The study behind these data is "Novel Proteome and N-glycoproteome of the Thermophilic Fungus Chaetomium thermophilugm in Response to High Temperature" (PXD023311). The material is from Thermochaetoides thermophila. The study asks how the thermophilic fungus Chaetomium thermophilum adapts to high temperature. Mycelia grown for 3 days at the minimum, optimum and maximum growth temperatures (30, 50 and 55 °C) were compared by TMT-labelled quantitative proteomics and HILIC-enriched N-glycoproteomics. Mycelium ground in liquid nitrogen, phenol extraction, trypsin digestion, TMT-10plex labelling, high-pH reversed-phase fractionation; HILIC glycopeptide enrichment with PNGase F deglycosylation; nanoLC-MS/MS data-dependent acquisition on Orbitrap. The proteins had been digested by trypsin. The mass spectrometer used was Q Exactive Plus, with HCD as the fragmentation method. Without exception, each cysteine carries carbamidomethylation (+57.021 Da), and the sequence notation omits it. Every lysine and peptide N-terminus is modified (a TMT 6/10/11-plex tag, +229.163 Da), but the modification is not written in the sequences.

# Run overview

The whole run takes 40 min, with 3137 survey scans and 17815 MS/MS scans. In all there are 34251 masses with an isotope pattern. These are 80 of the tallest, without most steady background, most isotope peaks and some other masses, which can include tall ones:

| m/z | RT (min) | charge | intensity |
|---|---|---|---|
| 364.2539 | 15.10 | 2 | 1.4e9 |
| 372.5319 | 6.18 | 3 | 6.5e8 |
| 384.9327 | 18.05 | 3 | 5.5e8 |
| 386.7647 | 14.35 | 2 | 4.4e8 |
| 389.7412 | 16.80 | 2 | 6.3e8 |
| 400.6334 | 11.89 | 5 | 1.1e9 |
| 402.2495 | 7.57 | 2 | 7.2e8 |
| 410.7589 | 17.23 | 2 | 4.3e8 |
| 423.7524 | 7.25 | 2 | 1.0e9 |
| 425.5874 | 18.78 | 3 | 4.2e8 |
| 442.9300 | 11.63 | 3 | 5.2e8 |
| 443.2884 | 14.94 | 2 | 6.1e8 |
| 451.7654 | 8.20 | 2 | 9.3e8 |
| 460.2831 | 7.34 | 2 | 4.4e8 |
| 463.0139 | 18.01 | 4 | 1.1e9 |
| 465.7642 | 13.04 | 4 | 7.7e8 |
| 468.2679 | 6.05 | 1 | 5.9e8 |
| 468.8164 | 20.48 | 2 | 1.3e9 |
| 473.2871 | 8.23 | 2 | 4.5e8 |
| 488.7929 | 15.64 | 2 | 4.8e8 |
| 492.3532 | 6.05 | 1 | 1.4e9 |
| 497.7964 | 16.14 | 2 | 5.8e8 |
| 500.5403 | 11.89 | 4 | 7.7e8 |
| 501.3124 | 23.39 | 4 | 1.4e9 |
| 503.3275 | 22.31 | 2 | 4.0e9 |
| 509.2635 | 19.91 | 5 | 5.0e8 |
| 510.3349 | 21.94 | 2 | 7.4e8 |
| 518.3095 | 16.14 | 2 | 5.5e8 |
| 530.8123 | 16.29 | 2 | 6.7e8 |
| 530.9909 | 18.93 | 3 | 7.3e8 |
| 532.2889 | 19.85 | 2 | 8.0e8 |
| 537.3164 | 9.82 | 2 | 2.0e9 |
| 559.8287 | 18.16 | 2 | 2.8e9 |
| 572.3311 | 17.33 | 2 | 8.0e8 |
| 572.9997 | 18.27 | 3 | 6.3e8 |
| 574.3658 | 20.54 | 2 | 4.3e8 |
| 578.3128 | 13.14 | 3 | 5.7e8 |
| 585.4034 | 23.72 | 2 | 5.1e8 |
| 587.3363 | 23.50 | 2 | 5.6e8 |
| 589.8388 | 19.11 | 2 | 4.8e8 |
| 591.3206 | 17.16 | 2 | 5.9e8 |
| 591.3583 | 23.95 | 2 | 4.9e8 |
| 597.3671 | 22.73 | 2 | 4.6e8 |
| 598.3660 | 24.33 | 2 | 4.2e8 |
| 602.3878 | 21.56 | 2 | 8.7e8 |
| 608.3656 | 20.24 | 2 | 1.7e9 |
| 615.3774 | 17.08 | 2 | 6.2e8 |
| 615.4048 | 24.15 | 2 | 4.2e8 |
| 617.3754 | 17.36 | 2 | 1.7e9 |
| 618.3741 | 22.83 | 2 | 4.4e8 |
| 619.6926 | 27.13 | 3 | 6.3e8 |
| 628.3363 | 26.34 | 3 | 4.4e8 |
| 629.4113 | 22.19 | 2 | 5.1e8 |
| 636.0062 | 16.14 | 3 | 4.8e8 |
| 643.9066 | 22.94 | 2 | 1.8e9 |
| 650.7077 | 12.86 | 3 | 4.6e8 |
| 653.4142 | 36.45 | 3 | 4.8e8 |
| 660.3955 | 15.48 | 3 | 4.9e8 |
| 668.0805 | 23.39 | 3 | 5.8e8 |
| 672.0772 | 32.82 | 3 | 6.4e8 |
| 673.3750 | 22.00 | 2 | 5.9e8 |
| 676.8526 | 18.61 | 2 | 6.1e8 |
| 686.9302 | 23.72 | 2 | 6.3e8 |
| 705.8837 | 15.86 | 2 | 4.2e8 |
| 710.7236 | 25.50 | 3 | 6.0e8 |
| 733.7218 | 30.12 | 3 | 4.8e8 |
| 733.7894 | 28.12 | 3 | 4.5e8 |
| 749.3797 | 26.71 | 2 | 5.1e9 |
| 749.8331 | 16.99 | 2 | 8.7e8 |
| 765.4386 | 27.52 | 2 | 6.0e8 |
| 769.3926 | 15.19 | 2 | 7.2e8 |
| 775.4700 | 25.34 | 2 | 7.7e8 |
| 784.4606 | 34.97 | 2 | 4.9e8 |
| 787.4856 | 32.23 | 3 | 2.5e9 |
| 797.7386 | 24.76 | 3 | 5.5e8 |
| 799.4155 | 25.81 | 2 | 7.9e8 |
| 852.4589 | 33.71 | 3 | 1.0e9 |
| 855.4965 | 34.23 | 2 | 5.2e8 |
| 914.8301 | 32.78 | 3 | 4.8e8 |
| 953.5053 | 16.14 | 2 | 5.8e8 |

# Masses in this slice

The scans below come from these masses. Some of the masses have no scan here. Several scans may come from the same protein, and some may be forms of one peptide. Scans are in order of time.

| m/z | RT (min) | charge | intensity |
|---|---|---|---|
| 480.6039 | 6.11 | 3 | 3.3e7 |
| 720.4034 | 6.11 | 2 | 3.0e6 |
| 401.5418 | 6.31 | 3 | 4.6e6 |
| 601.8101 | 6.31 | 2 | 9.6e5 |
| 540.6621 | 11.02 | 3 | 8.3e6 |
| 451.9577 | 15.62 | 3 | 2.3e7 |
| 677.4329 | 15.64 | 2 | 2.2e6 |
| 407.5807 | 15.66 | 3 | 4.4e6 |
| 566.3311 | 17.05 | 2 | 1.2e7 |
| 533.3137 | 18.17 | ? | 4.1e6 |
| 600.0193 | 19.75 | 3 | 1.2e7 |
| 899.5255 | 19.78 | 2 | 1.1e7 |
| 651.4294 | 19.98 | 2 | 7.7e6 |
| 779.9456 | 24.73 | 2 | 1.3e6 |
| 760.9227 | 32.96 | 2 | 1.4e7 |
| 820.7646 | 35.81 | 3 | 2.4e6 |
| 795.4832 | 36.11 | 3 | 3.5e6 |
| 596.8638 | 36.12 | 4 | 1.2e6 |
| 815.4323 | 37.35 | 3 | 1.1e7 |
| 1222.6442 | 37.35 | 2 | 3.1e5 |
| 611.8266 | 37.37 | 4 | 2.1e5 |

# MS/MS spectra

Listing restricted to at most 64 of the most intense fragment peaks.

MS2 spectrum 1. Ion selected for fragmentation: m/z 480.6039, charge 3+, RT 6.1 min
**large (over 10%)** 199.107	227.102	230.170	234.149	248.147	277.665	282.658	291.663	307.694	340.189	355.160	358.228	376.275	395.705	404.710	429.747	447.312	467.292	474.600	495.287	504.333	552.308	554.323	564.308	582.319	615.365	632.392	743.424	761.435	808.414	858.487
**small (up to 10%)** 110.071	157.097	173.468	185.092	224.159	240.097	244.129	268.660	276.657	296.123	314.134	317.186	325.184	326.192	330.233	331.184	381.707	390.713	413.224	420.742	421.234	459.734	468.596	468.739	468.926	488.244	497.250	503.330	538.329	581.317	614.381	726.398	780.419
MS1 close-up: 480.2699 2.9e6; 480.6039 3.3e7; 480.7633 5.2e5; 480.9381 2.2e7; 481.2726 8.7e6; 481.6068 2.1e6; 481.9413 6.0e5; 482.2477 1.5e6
Possible identities:
1. QHSPEQGAK - high, 99%
Assigned peaks:
110.071,immonium H
157.097,internal-SP-CO
185.092,internal-SP
199.107,internal-PE-CO
224.159,y2^2
227.102,internal-PE
230.170,intact tag
248.147,b2^2
282.658,b3-H2O^2
291.663,b3^2
296.123,internal-SPE-H2O
314.134,internal-SPE
330.233,a1
331.184,b4-H2O^2
340.189,b4^2
355.160,internal-PEQ
358.228,b1
376.275,y1
395.705,b5-H2O^2
404.710,b5^2
420.742,y6-H2O^2
421.234,y6-NH3^2
429.747,y6^2
447.312,y2
459.734,b6-H2O^2
467.292,a2
468.739,b6^2
474.600,precursor-H2O^3
488.244,b7-H2O^2
495.287,b2
497.250,b7^2
504.333,y3
554.323,a3
564.308,b3-H2O
582.319,b3
614.381,y4-H2O
615.365,y4-NH3
632.392,y4
743.424,y5-H2O
761.435,y5
780.419,a5
808.414,b5
858.487,y6

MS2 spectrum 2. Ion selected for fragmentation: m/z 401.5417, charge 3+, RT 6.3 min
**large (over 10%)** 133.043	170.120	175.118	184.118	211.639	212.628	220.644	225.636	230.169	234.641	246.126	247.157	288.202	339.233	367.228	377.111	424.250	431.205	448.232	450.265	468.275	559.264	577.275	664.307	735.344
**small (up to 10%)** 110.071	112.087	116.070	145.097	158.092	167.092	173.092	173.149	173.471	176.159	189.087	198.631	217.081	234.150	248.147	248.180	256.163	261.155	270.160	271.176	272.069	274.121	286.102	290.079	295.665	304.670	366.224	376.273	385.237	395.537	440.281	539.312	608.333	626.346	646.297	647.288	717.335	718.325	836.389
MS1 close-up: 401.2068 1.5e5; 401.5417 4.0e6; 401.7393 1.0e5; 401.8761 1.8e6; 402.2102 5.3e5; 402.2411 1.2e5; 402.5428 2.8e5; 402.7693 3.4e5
Possible identities:
1. HTASECLR - high, 99%
Assigned peaks:
110.071,immonium H
112.087,immonium R-NH3
133.043,immonium C(cam)
145.097,internal-TA-CO
158.092,y1-NH3
173.092,internal-TA
175.118,y1
184.118,b1^2
189.087,internal-SE-CO
217.081,internal-SE
225.636,b2-H2O^2
230.169,intact tag
234.641,b2^2
246.126,internal-CL-CO
261.155,b3-H2O^2
270.160,b3^2
271.176,y2-NH3
272.069,internal-EC-H2O
274.121,internal-CL
288.202,y2
290.079,internal-EC
304.670,b4-H2O^2
339.233,a1
367.228,b1
377.111,internal-SEC
395.537,precursor-H2O^3
431.205,y3-NH3
440.281,a2
448.232,y3
450.265,b2-H2O
468.275,b2
539.312,b3
559.264,y4-H2O
577.275,y4
608.333,b4-H2O
626.346,b4
646.297,y5-H2O
664.307,y5
717.335,y6-H2O
735.344,y6
836.389,y7

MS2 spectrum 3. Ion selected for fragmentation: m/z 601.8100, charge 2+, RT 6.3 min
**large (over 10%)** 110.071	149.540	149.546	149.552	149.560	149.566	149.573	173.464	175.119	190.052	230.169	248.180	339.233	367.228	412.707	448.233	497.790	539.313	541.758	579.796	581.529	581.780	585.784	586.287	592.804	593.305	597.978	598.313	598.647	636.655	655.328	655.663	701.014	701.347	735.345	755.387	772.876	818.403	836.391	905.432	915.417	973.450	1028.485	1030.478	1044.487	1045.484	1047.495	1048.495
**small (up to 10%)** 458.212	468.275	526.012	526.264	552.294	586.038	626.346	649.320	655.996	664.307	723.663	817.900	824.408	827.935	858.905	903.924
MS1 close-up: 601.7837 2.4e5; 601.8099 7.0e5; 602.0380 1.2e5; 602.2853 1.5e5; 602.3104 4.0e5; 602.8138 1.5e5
The same neutral mass as scan 2, in a different charge state and at about the same time. Shared peaks include scan 2's b2, b3, b4, y1, y3, y5, y6 and y7.
Possible identities:
1. HTASECLR - high, 99%
Assigned peaks:
110.071,immonium H
175.119,y1
230.169,intact tag
339.233,a1
367.228,b1
448.233,y3
458.212,b6^2
468.275,b2
539.313,b3
592.804,precursor-H2O^2
593.305,precursor-H2O^2 isotope
626.346,b4
664.307,y5
735.345,y6
755.387,b5
836.391,y7
915.417,b6

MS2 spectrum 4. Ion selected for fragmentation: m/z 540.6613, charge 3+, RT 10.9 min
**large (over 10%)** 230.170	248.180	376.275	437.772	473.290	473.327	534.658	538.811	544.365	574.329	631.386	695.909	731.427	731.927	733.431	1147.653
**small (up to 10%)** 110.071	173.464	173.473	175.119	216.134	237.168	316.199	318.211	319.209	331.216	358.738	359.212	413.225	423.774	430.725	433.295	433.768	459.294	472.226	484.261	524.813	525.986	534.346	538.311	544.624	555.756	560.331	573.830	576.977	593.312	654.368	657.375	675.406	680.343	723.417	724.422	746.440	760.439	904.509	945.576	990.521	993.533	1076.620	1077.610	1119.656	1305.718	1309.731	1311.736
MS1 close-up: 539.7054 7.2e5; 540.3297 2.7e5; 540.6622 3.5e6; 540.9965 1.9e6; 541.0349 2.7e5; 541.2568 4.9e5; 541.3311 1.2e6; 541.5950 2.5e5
Possible identities:
1. EKGTAMAPK - high, 99%
Assigned peaks:
230.170,intact tag
237.168,y2^2
331.216,a1
358.738,b2^2
359.212,b1
376.275,y1
437.772,b4^2
473.290,b5^2
473.327,y2
534.658,precursor-H2O^3
538.811,b6^2
544.365,y3
574.329,b7^2
631.386,y8^2
675.406,y4
746.440,y5
904.509,y7
945.576,b5
1076.620,b6
1119.656,a7
1147.653,b7

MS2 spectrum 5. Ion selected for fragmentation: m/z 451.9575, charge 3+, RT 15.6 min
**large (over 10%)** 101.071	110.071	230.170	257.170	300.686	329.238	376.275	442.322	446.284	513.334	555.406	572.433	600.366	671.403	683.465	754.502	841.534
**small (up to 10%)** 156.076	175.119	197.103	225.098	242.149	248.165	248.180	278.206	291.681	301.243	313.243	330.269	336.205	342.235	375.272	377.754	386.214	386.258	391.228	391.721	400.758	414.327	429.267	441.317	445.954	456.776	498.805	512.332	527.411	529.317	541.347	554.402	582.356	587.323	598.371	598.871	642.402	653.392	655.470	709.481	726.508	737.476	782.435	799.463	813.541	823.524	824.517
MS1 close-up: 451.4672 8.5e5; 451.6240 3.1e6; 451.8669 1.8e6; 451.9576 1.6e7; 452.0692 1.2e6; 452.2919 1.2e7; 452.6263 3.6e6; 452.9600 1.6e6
Possible identities:
1. VLLQASHK - high, 99%
Assigned peaks:
101.071,immonium Q
110.071,immonium H
197.103,internal-SH-CO
225.098,internal-SH
230.170,intact tag
242.149,internal-LQ
257.170,y2^2
291.681,y3-H2O^2
300.686,y3^2
301.243,a1
329.238,b1
336.205,y4^2
376.275,y1
391.228,y5-H2O^2
391.721,y5-NH3^2
414.327,a2
442.322,b2
445.954,precursor-H2O^3
446.284,precursor-NH3^3
456.776,y6^2
513.334,y2
527.411,a3
555.406,b3
582.356,y3-H2O
600.366,y3
653.392,y4-H2O
655.470,a4
671.403,y4
683.465,b4
726.508,a5
737.476,b5-NH3
754.502,b5
782.435,y5-NH3
799.463,y5
813.541,a6
823.524,b6-H2O
841.534,b6

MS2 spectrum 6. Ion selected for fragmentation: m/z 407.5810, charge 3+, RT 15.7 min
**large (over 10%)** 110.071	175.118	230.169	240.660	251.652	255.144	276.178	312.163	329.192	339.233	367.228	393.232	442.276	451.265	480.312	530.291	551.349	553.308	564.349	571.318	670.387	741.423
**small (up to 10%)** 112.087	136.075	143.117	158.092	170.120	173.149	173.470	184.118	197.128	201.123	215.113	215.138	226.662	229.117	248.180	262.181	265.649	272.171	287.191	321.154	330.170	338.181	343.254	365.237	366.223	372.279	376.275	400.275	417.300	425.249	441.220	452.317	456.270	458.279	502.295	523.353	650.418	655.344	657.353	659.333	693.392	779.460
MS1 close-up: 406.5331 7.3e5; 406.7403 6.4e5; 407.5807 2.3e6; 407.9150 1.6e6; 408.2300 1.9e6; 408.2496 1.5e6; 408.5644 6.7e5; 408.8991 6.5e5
Possible identities:
1. HLAVELGPR - high, 99%
Assigned peaks:
110.071,immonium H
112.087,immonium R-NH3
158.092,y1-NH3
175.118,y1
184.118,b1^2
201.123,internal-VE-CO
229.117,internal-VE
230.169,intact tag
240.660,b2^2
255.144,y2-NH3
272.171,y2
276.178,b3^2
312.163,y3-NH3
329.192,y3
339.233,a1
367.228,b1
425.249,y4-NH3
442.276,y4
452.317,a2
480.312,b2
523.353,a3
551.349,b3
553.308,y5-H2O
571.318,y5
650.418,b4
670.387,y6
741.423,y7
779.460,b5
Likely also present: YHELLYR (3+), giving y2 338.181, y3 451.265, b2 530.291, y4 564.349, b3 659.333, y5 693.392

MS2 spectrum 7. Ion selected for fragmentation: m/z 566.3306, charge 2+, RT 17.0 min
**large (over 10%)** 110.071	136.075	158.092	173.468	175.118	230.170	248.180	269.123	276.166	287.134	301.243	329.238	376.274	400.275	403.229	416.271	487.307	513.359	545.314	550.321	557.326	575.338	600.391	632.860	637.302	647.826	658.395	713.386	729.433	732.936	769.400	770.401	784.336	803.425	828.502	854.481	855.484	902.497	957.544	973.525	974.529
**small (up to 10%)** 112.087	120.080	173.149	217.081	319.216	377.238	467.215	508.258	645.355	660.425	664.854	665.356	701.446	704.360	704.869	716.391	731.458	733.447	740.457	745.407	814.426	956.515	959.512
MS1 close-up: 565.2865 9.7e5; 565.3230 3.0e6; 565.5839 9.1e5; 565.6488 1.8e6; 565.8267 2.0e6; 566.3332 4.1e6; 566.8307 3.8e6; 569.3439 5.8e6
Possible identities:
1. VSALEVER - high, 99%
Assigned peaks:
112.087,immonium R-NH3
158.092,y1-NH3
175.118,y1
230.170,intact tag
287.134,y2-NH3
301.243,a1
329.238,b1
403.229,y3
416.271,b2
487.307,b3
557.326,precursor-H2O^2
600.391,b4
645.355,y5
716.391,y6
729.433,b5
803.425,y7
828.502,b6
957.544,b7

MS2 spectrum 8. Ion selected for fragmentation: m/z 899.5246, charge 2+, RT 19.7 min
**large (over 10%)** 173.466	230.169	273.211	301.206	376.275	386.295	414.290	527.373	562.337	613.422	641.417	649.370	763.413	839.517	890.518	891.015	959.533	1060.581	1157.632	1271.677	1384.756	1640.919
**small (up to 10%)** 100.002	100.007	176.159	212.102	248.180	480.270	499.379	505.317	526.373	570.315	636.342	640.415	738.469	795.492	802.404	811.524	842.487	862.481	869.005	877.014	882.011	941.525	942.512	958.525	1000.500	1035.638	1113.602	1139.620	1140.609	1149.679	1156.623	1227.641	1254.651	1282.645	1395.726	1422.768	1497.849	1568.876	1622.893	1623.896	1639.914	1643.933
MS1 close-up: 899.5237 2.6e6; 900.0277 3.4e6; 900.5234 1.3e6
Possible identities:
1. ALLNPTPVNSGEK - high, 99%
Assigned peaks:
212.102,internal-NP
230.169,intact tag
273.211,a1
301.206,b1
376.275,y1
386.295,a2
414.290,b2
480.270,y7^2
499.379,a3
505.317,y2
527.373,b3
562.337,y3
570.315,y9-H2O^2
613.422,a4
636.342,y10^2
641.417,b4
649.370,y4
738.469,b5
763.413,y5
811.524,a6
839.517,b6
862.481,y6
890.518,precursor-H2O^2
891.015,precursor-NH3^2
941.525,y7-H2O
942.512,y7-NH3
959.533,y7
1035.638,b8
1060.581,y8
1139.620,y9-H2O
1140.609,y9-NH3
1149.679,b9
1157.632,y9
1254.651,y10-NH3
1271.677,y10
1384.756,y11
1422.768,b12
1497.849,y12

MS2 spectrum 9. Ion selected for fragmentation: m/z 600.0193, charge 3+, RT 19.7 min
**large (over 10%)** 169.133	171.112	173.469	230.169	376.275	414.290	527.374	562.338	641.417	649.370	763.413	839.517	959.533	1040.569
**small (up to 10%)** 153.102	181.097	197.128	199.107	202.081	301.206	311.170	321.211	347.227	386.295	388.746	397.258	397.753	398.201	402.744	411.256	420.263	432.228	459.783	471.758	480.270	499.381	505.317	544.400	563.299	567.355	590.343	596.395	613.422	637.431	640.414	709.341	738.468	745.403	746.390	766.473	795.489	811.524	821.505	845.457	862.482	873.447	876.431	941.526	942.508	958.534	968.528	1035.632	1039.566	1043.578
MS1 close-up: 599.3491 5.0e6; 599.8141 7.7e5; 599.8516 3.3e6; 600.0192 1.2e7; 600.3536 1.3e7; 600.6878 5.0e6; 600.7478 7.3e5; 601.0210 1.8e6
Same neutral mass as scan 8, in a different charge state and at about the same time. The peaks in common include scan 8's y1, y2, y3, y4, y5, y6, y7 and y7^2.
Possible identities:
1. ALLNPTPVNSGEK - high, 99%
Assigned peaks:
169.133,internal-PV-CO
171.112,internal-PT-CO
181.097,internal-PT-H2O
197.128,internal-PV
199.107,internal-PT
202.081,internal-NS
230.169,intact tag
301.206,b1
311.170,internal-PVN
376.275,y1
386.295,a2
398.201,internal-PVNS
414.290,b2
471.758,y7-NH3^2
480.270,y7^2
499.381,a3
505.317,y2
527.374,b3
562.338,y3
613.422,a4
641.417,b4
649.370,y4
738.468,b5
745.403,y5-H2O
746.390,y5-NH3
763.413,y5
811.524,a6
821.505,b6-H2O
839.517,b6
845.457,y6-NH3
862.482,y6
941.526,y7-H2O
942.508,y7-NH3
959.533,y7
1035.632,b8

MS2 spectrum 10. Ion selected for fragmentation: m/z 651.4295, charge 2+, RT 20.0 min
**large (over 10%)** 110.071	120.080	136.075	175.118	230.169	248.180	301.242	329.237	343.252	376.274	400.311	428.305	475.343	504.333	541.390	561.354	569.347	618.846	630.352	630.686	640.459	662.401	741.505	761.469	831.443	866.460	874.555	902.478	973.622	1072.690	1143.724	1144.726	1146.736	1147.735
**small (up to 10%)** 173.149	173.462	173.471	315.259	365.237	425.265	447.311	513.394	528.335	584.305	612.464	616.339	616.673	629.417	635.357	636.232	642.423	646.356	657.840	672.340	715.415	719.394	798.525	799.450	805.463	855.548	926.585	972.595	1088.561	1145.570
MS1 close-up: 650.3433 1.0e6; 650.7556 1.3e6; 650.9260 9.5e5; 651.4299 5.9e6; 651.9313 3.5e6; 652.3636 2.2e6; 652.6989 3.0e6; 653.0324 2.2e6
Possible identities:
1. VVLVTGGAK - high, 99%
Assigned peaks:
230.169,intact tag
301.242,a1
329.237,b1
376.274,y1
400.311,a2
428.305,b2
447.311,y2
504.333,y3
513.394,a3
541.390,b3
561.354,y4
612.464,a4
640.459,b4
642.423,precursor-H2O^2
662.401,y5
741.505,b5
761.469,y6
798.525,b6
855.548,b7
874.555,y7
926.585,b8
973.622,y8

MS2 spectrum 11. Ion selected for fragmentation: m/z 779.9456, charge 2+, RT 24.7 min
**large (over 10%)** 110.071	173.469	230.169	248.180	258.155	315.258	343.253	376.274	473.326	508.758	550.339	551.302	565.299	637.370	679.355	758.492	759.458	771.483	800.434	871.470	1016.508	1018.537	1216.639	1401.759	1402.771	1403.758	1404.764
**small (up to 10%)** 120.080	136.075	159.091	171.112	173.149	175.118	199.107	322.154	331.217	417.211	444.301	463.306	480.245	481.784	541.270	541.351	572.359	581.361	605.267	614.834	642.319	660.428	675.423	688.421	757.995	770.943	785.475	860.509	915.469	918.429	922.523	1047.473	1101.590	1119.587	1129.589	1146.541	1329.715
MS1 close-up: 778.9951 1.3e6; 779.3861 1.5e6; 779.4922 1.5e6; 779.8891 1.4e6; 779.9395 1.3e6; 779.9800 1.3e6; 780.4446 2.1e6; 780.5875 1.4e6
Possible identities:
1. LPTFAYSSSK - high, 99%
Assigned peaks:
120.080,immonium F
136.075,immonium Y
171.112,internal-PT-CO
199.107,internal-PT
230.169,intact tag
315.258,a1
343.253,b1
376.274,y1
417.211,internal-PTFA
463.306,y2
541.351,b3
550.339,y3
637.370,y4
660.428,a4
688.421,b4
759.458,b5
770.943,precursor-H2O^2
800.434,y5
871.470,y6
922.523,b6
1018.537,y7
1119.587,y8
1216.639,y9

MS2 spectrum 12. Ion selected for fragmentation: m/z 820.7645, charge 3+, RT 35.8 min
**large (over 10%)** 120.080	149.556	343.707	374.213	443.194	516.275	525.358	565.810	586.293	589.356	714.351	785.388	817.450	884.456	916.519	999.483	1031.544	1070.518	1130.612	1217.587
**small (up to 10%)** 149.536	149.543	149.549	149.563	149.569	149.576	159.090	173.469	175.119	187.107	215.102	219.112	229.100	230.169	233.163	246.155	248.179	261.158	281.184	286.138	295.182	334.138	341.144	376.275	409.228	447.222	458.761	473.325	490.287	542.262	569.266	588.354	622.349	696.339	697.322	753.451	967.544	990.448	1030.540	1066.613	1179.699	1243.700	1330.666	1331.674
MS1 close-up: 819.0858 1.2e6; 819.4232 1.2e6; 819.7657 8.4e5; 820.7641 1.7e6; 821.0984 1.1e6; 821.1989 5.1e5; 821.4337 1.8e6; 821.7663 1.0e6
Possible identities:
1. M(ox)LVPMVDVIFADVAQPDQAR - high, 99%
Assigned peaks:
120.080,immonium F
175.119,y1
187.107,internal-VD-CO
215.102,internal-VD
219.112,internal-FA
229.100,internal-PM
230.169,intact tag
233.163,internal-IF-CO
246.155,y2
261.158,internal-IF
286.138,internal-ADV
334.138,internal-FAD
341.144,internal-QPD
374.213,y3
443.194,internal-PMVD
447.222,internal-IFAD
490.287,b2
525.358,b3-CH4SO
542.262,internal-PMVDV
569.266,y5-NH3
586.293,y5
589.356,b3
696.339,y6-H2O
697.322,y6-NH3
714.351,y6
753.451,b5-CH4SO
785.388,y7
817.450,b5
884.456,y8
916.519,b6
967.544,b7-CH4SO
999.483,y9
1031.544,b7
1066.613,b8-CH4SO
1070.518,y10
1130.612,b8
1179.699,b9-CH4SO
1217.587,y11
1243.700,b9
1330.666,y12
1331.674,y12 isotope

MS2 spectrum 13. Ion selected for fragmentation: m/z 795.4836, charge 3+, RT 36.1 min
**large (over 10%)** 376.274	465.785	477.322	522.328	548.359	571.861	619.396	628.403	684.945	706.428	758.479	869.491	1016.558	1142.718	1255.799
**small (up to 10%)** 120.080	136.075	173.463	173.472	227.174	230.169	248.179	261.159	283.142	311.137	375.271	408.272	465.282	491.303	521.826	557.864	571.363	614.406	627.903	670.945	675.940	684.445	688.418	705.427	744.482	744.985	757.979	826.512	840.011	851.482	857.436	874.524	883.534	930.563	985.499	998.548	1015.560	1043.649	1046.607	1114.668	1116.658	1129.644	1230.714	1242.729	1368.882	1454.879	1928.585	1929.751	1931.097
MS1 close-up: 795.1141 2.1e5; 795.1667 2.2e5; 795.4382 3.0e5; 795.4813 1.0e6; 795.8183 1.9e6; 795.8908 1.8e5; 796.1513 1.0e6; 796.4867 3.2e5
Possible identities:
1. KVEDLVLIFYSAATK - high, 99%
Assigned peaks:
120.080,immonium F
136.075,immonium Y
227.174,internal-LI
230.169,intact tag
261.159,internal-IF
283.142,internal-FY-CO
311.137,internal-FY
376.274,y1
408.272,b3^2
465.785,b4^2
477.322,y2
522.328,b5^2
548.359,y3
571.861,b6^2
619.396,y4
628.403,b7^2
675.940,b8-H2O^2
684.945,b8^2
688.418,y5-H2O
706.428,y5
758.479,b9^2
840.011,b10^2
851.482,y6-H2O
869.491,y6
874.524,b11-H2O^2
883.534,b11^2
930.563,b4
998.548,y7-H2O
1016.558,y7
1043.649,b5
1129.644,y8
1142.718,b6
1242.729,y9
1255.799,b7
1368.882,b8
1454.879,y11

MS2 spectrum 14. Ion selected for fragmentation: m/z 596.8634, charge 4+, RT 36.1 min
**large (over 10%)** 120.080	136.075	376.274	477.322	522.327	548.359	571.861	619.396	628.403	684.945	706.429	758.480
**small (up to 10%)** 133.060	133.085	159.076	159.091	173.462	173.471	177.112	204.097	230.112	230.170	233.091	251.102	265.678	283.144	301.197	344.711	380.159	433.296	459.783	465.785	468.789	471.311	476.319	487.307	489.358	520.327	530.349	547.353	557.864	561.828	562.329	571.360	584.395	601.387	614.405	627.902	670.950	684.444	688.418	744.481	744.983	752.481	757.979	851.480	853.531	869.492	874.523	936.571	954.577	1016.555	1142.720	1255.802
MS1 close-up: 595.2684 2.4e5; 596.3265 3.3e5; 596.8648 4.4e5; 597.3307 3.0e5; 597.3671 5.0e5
The same neutral mass as scan 13, at another charge and at about the same time. The peaks in common include scan 13's b9^2, y1, y2, y3, y4, y5, y6 and y7.
Possible identities:
1. KVEDLVLIFYSAATK - high, 99%
Assigned peaks:
120.080,immonium F
136.075,immonium Y
159.076,internal-SA
230.112,internal-SAA
230.170,intact tag
233.091,internal-YS-H2O
251.102,internal-YS
265.678,y3-H2O^2
301.197,y4-H2O^2
344.711,y5-H2O^2
376.274,y1
465.785,b4^2
477.322,y2
522.327,b5^2
530.349,y3-H2O
548.359,y3
571.861,b6^2
601.387,y4-H2O
619.396,y4
628.403,b7^2
684.945,b8^2
688.418,y5-H2O
706.429,y5
758.480,b9^2
851.480,y6-H2O
869.492,y6
874.523,b11-H2O^2
1016.555,y7
1142.720,b6
1255.802,b7

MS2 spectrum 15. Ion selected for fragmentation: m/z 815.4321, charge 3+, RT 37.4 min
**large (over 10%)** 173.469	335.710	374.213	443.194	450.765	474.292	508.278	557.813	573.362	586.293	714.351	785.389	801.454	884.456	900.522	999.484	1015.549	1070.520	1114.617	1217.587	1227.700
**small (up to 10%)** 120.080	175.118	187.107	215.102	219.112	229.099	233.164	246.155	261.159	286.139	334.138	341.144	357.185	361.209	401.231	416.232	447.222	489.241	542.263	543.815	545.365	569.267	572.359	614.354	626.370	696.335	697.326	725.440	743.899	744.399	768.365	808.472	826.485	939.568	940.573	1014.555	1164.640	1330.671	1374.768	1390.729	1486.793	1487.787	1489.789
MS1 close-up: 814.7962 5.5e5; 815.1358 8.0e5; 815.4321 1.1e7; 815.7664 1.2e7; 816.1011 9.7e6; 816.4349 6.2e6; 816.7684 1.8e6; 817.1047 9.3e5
Against scan 12, this peptide measures about 16.00 Da lighter. Recurring here: that scan's y5, y6, y7, y8, y9, y10, y11 and y12. Shifted by that mass: that scan's b2 to 474.292, b3 to 573.362, b5 to 801.454, b6 to 900.522, b7 to 1015.549.
Possible identities:
1. MLVPMVDVIFADVAQPDQAR - high, 99%
Assigned peaks:
120.080,immonium F
175.118,y1
187.107,internal-VD-CO
215.102,internal-VD
219.112,internal-FA
229.099,internal-PM
233.164,internal-IF-CO
246.155,y2
261.159,internal-IF
286.139,internal-ADV
334.138,internal-FAD
341.144,internal-QPD
357.185,y3-NH3
361.209,b1
374.213,y3
443.194,internal-PMVD
447.222,internal-IFAD
474.292,b2
489.241,y4
542.263,internal-PMVDV
545.365,a3
569.267,y5-NH3
573.362,b3
586.293,y5
696.335,y6-H2O
697.326,y6-NH3
714.351,y6
768.365,y7-NH3
785.389,y7
801.454,b5
884.456,y8
900.522,b6
999.484,y9
1015.549,b7
1070.520,y10
1114.617,b8
1217.587,y11
1227.700,b9
1330.671,y12
1374.768,b10

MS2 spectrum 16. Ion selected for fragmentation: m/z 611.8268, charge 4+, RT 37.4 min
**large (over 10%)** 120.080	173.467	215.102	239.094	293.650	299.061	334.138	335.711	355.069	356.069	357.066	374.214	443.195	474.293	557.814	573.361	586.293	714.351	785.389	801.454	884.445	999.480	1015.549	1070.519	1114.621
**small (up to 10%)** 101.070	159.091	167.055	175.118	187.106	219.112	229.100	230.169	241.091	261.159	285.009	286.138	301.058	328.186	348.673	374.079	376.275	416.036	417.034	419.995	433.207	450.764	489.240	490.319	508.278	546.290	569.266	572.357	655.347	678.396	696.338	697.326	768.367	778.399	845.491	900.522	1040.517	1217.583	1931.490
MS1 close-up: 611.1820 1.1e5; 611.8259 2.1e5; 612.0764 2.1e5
Same neutral mass as scan 15, at another charge and at about the same time. The peaks in common include that scan's y3, y4, y5, y6, y7, y9, y10 and y11.
Possible identities:
1. MLVPMVDVIFADVAQPDQAR - high, 99%
Assigned peaks:
101.070,immonium Q
120.080,immonium F
175.118,y1
187.106,internal-VD-CO
215.102,internal-VD
219.112,internal-FA
229.100,internal-PM
230.169,intact tag
261.159,internal-IF
286.138,internal-ADV
293.650,y5^2
328.186,internal-DVI
334.138,internal-FAD
348.673,y6-H2O^2
374.214,y3
433.207,internal-FADV
443.195,internal-PMVD
474.293,b2
489.240,y4
569.266,y5-NH3
573.361,b3
586.293,y5
655.347,internal-PMVDVI
696.338,y6-H2O
697.326,y6-NH3
714.351,y6
768.367,y7-NH3
785.389,y7
801.454,b5
900.522,b6
999.480,y9
1015.549,b7
1070.519,y10
1114.621,b8
1217.583,y11

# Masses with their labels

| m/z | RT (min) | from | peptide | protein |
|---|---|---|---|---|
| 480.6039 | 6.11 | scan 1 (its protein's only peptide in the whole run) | QHSPEQGAK | Cytochrome c oxidase-like protein (G0S1N2) (rests on one peptide) |
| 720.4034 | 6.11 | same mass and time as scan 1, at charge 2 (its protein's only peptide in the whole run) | QHSPEQGAK | Cytochrome c oxidase-like protein (G0S1N2) (rests on one peptide) |
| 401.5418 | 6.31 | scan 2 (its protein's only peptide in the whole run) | HTASECLR | Cytochrome c oxidase assembly protein (G0S1F4) (rests on one peptide) |
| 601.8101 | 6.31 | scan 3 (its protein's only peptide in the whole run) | HTASECLR | Cytochrome c oxidase assembly protein (G0S1F4) (rests on one peptide) |
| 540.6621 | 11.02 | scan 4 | EKGTAMAPK | Uncharacterized protein (G0S149) |
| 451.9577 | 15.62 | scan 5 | VLLQASHK | Uncharacterized protein (G0S149) |
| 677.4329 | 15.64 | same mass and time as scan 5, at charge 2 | VLLQASHK | Uncharacterized protein (G0S149) |
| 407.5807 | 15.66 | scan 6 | HLAVELGPR | Reductase-like protein (G0SDF3) |
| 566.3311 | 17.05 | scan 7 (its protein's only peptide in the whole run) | VSALEVER | Uncharacterized protein (G0SCU3) (rests on one peptide) |
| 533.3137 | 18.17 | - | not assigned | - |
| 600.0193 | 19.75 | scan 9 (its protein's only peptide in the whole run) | ALLNPTPVNSGEK | Putative metal transporter protein (G0SHM0) (rests on one peptide) |
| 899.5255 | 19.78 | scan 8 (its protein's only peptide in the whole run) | ALLNPTPVNSGEK | Putative metal transporter protein (G0SHM0) (rests on one peptide) |
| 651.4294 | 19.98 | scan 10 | VVLVTGGAK | Reductase-like protein (G0SDF3) |
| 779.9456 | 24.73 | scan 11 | LPTFAYSSSK | Reductase-like protein (G0SDF3) |
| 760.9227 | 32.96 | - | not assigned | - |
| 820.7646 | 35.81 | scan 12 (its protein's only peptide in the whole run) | M(ox)LVPMVDVIFADVAQPDQAR | rRNA 2'-O-methyltransferase fibrillarin (G0SGY2) (rests on one peptide) |
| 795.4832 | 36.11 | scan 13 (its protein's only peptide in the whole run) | KVEDLVLIFYSAATK | Uncharacterized protein (G0SBP5) (rests on one peptide) |
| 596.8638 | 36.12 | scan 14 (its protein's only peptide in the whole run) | KVEDLVLIFYSAATK | Uncharacterized protein (G0SBP5) (rests on one peptide) |
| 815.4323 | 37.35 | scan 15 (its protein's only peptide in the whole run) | MLVPMVDVIFADVAQPDQAR | rRNA 2'-O-methyltransferase fibrillarin (G0SGY2) (rests on one peptide) |
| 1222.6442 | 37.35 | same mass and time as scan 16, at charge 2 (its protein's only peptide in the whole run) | MLVPMVDVIFADVAQPDQAR | rRNA 2'-O-methyltransferase fibrillarin (G0SGY2) (rests on one peptide) |
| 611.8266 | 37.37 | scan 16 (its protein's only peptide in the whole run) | MLVPMVDVIFADVAQPDQAR | rRNA 2'-O-methyltransferase fibrillarin (G0SGY2) (rests on one peptide) |

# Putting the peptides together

- Scans 4 and 5: 2 peptides of Uncharacterized protein (CTHT_0012340, G0S149, Chaetomium thermophilum). These scans cover residues 22-29 and 136-144 of its 196 residues.
- Scans 6, 10 and 11: 3 peptides of Reductase-like protein (CTHT_0051580, G0SDF3, Chaetomium thermophilum). These scans cover residues 13-21, 171-180 and 189-197 of its 272 residues.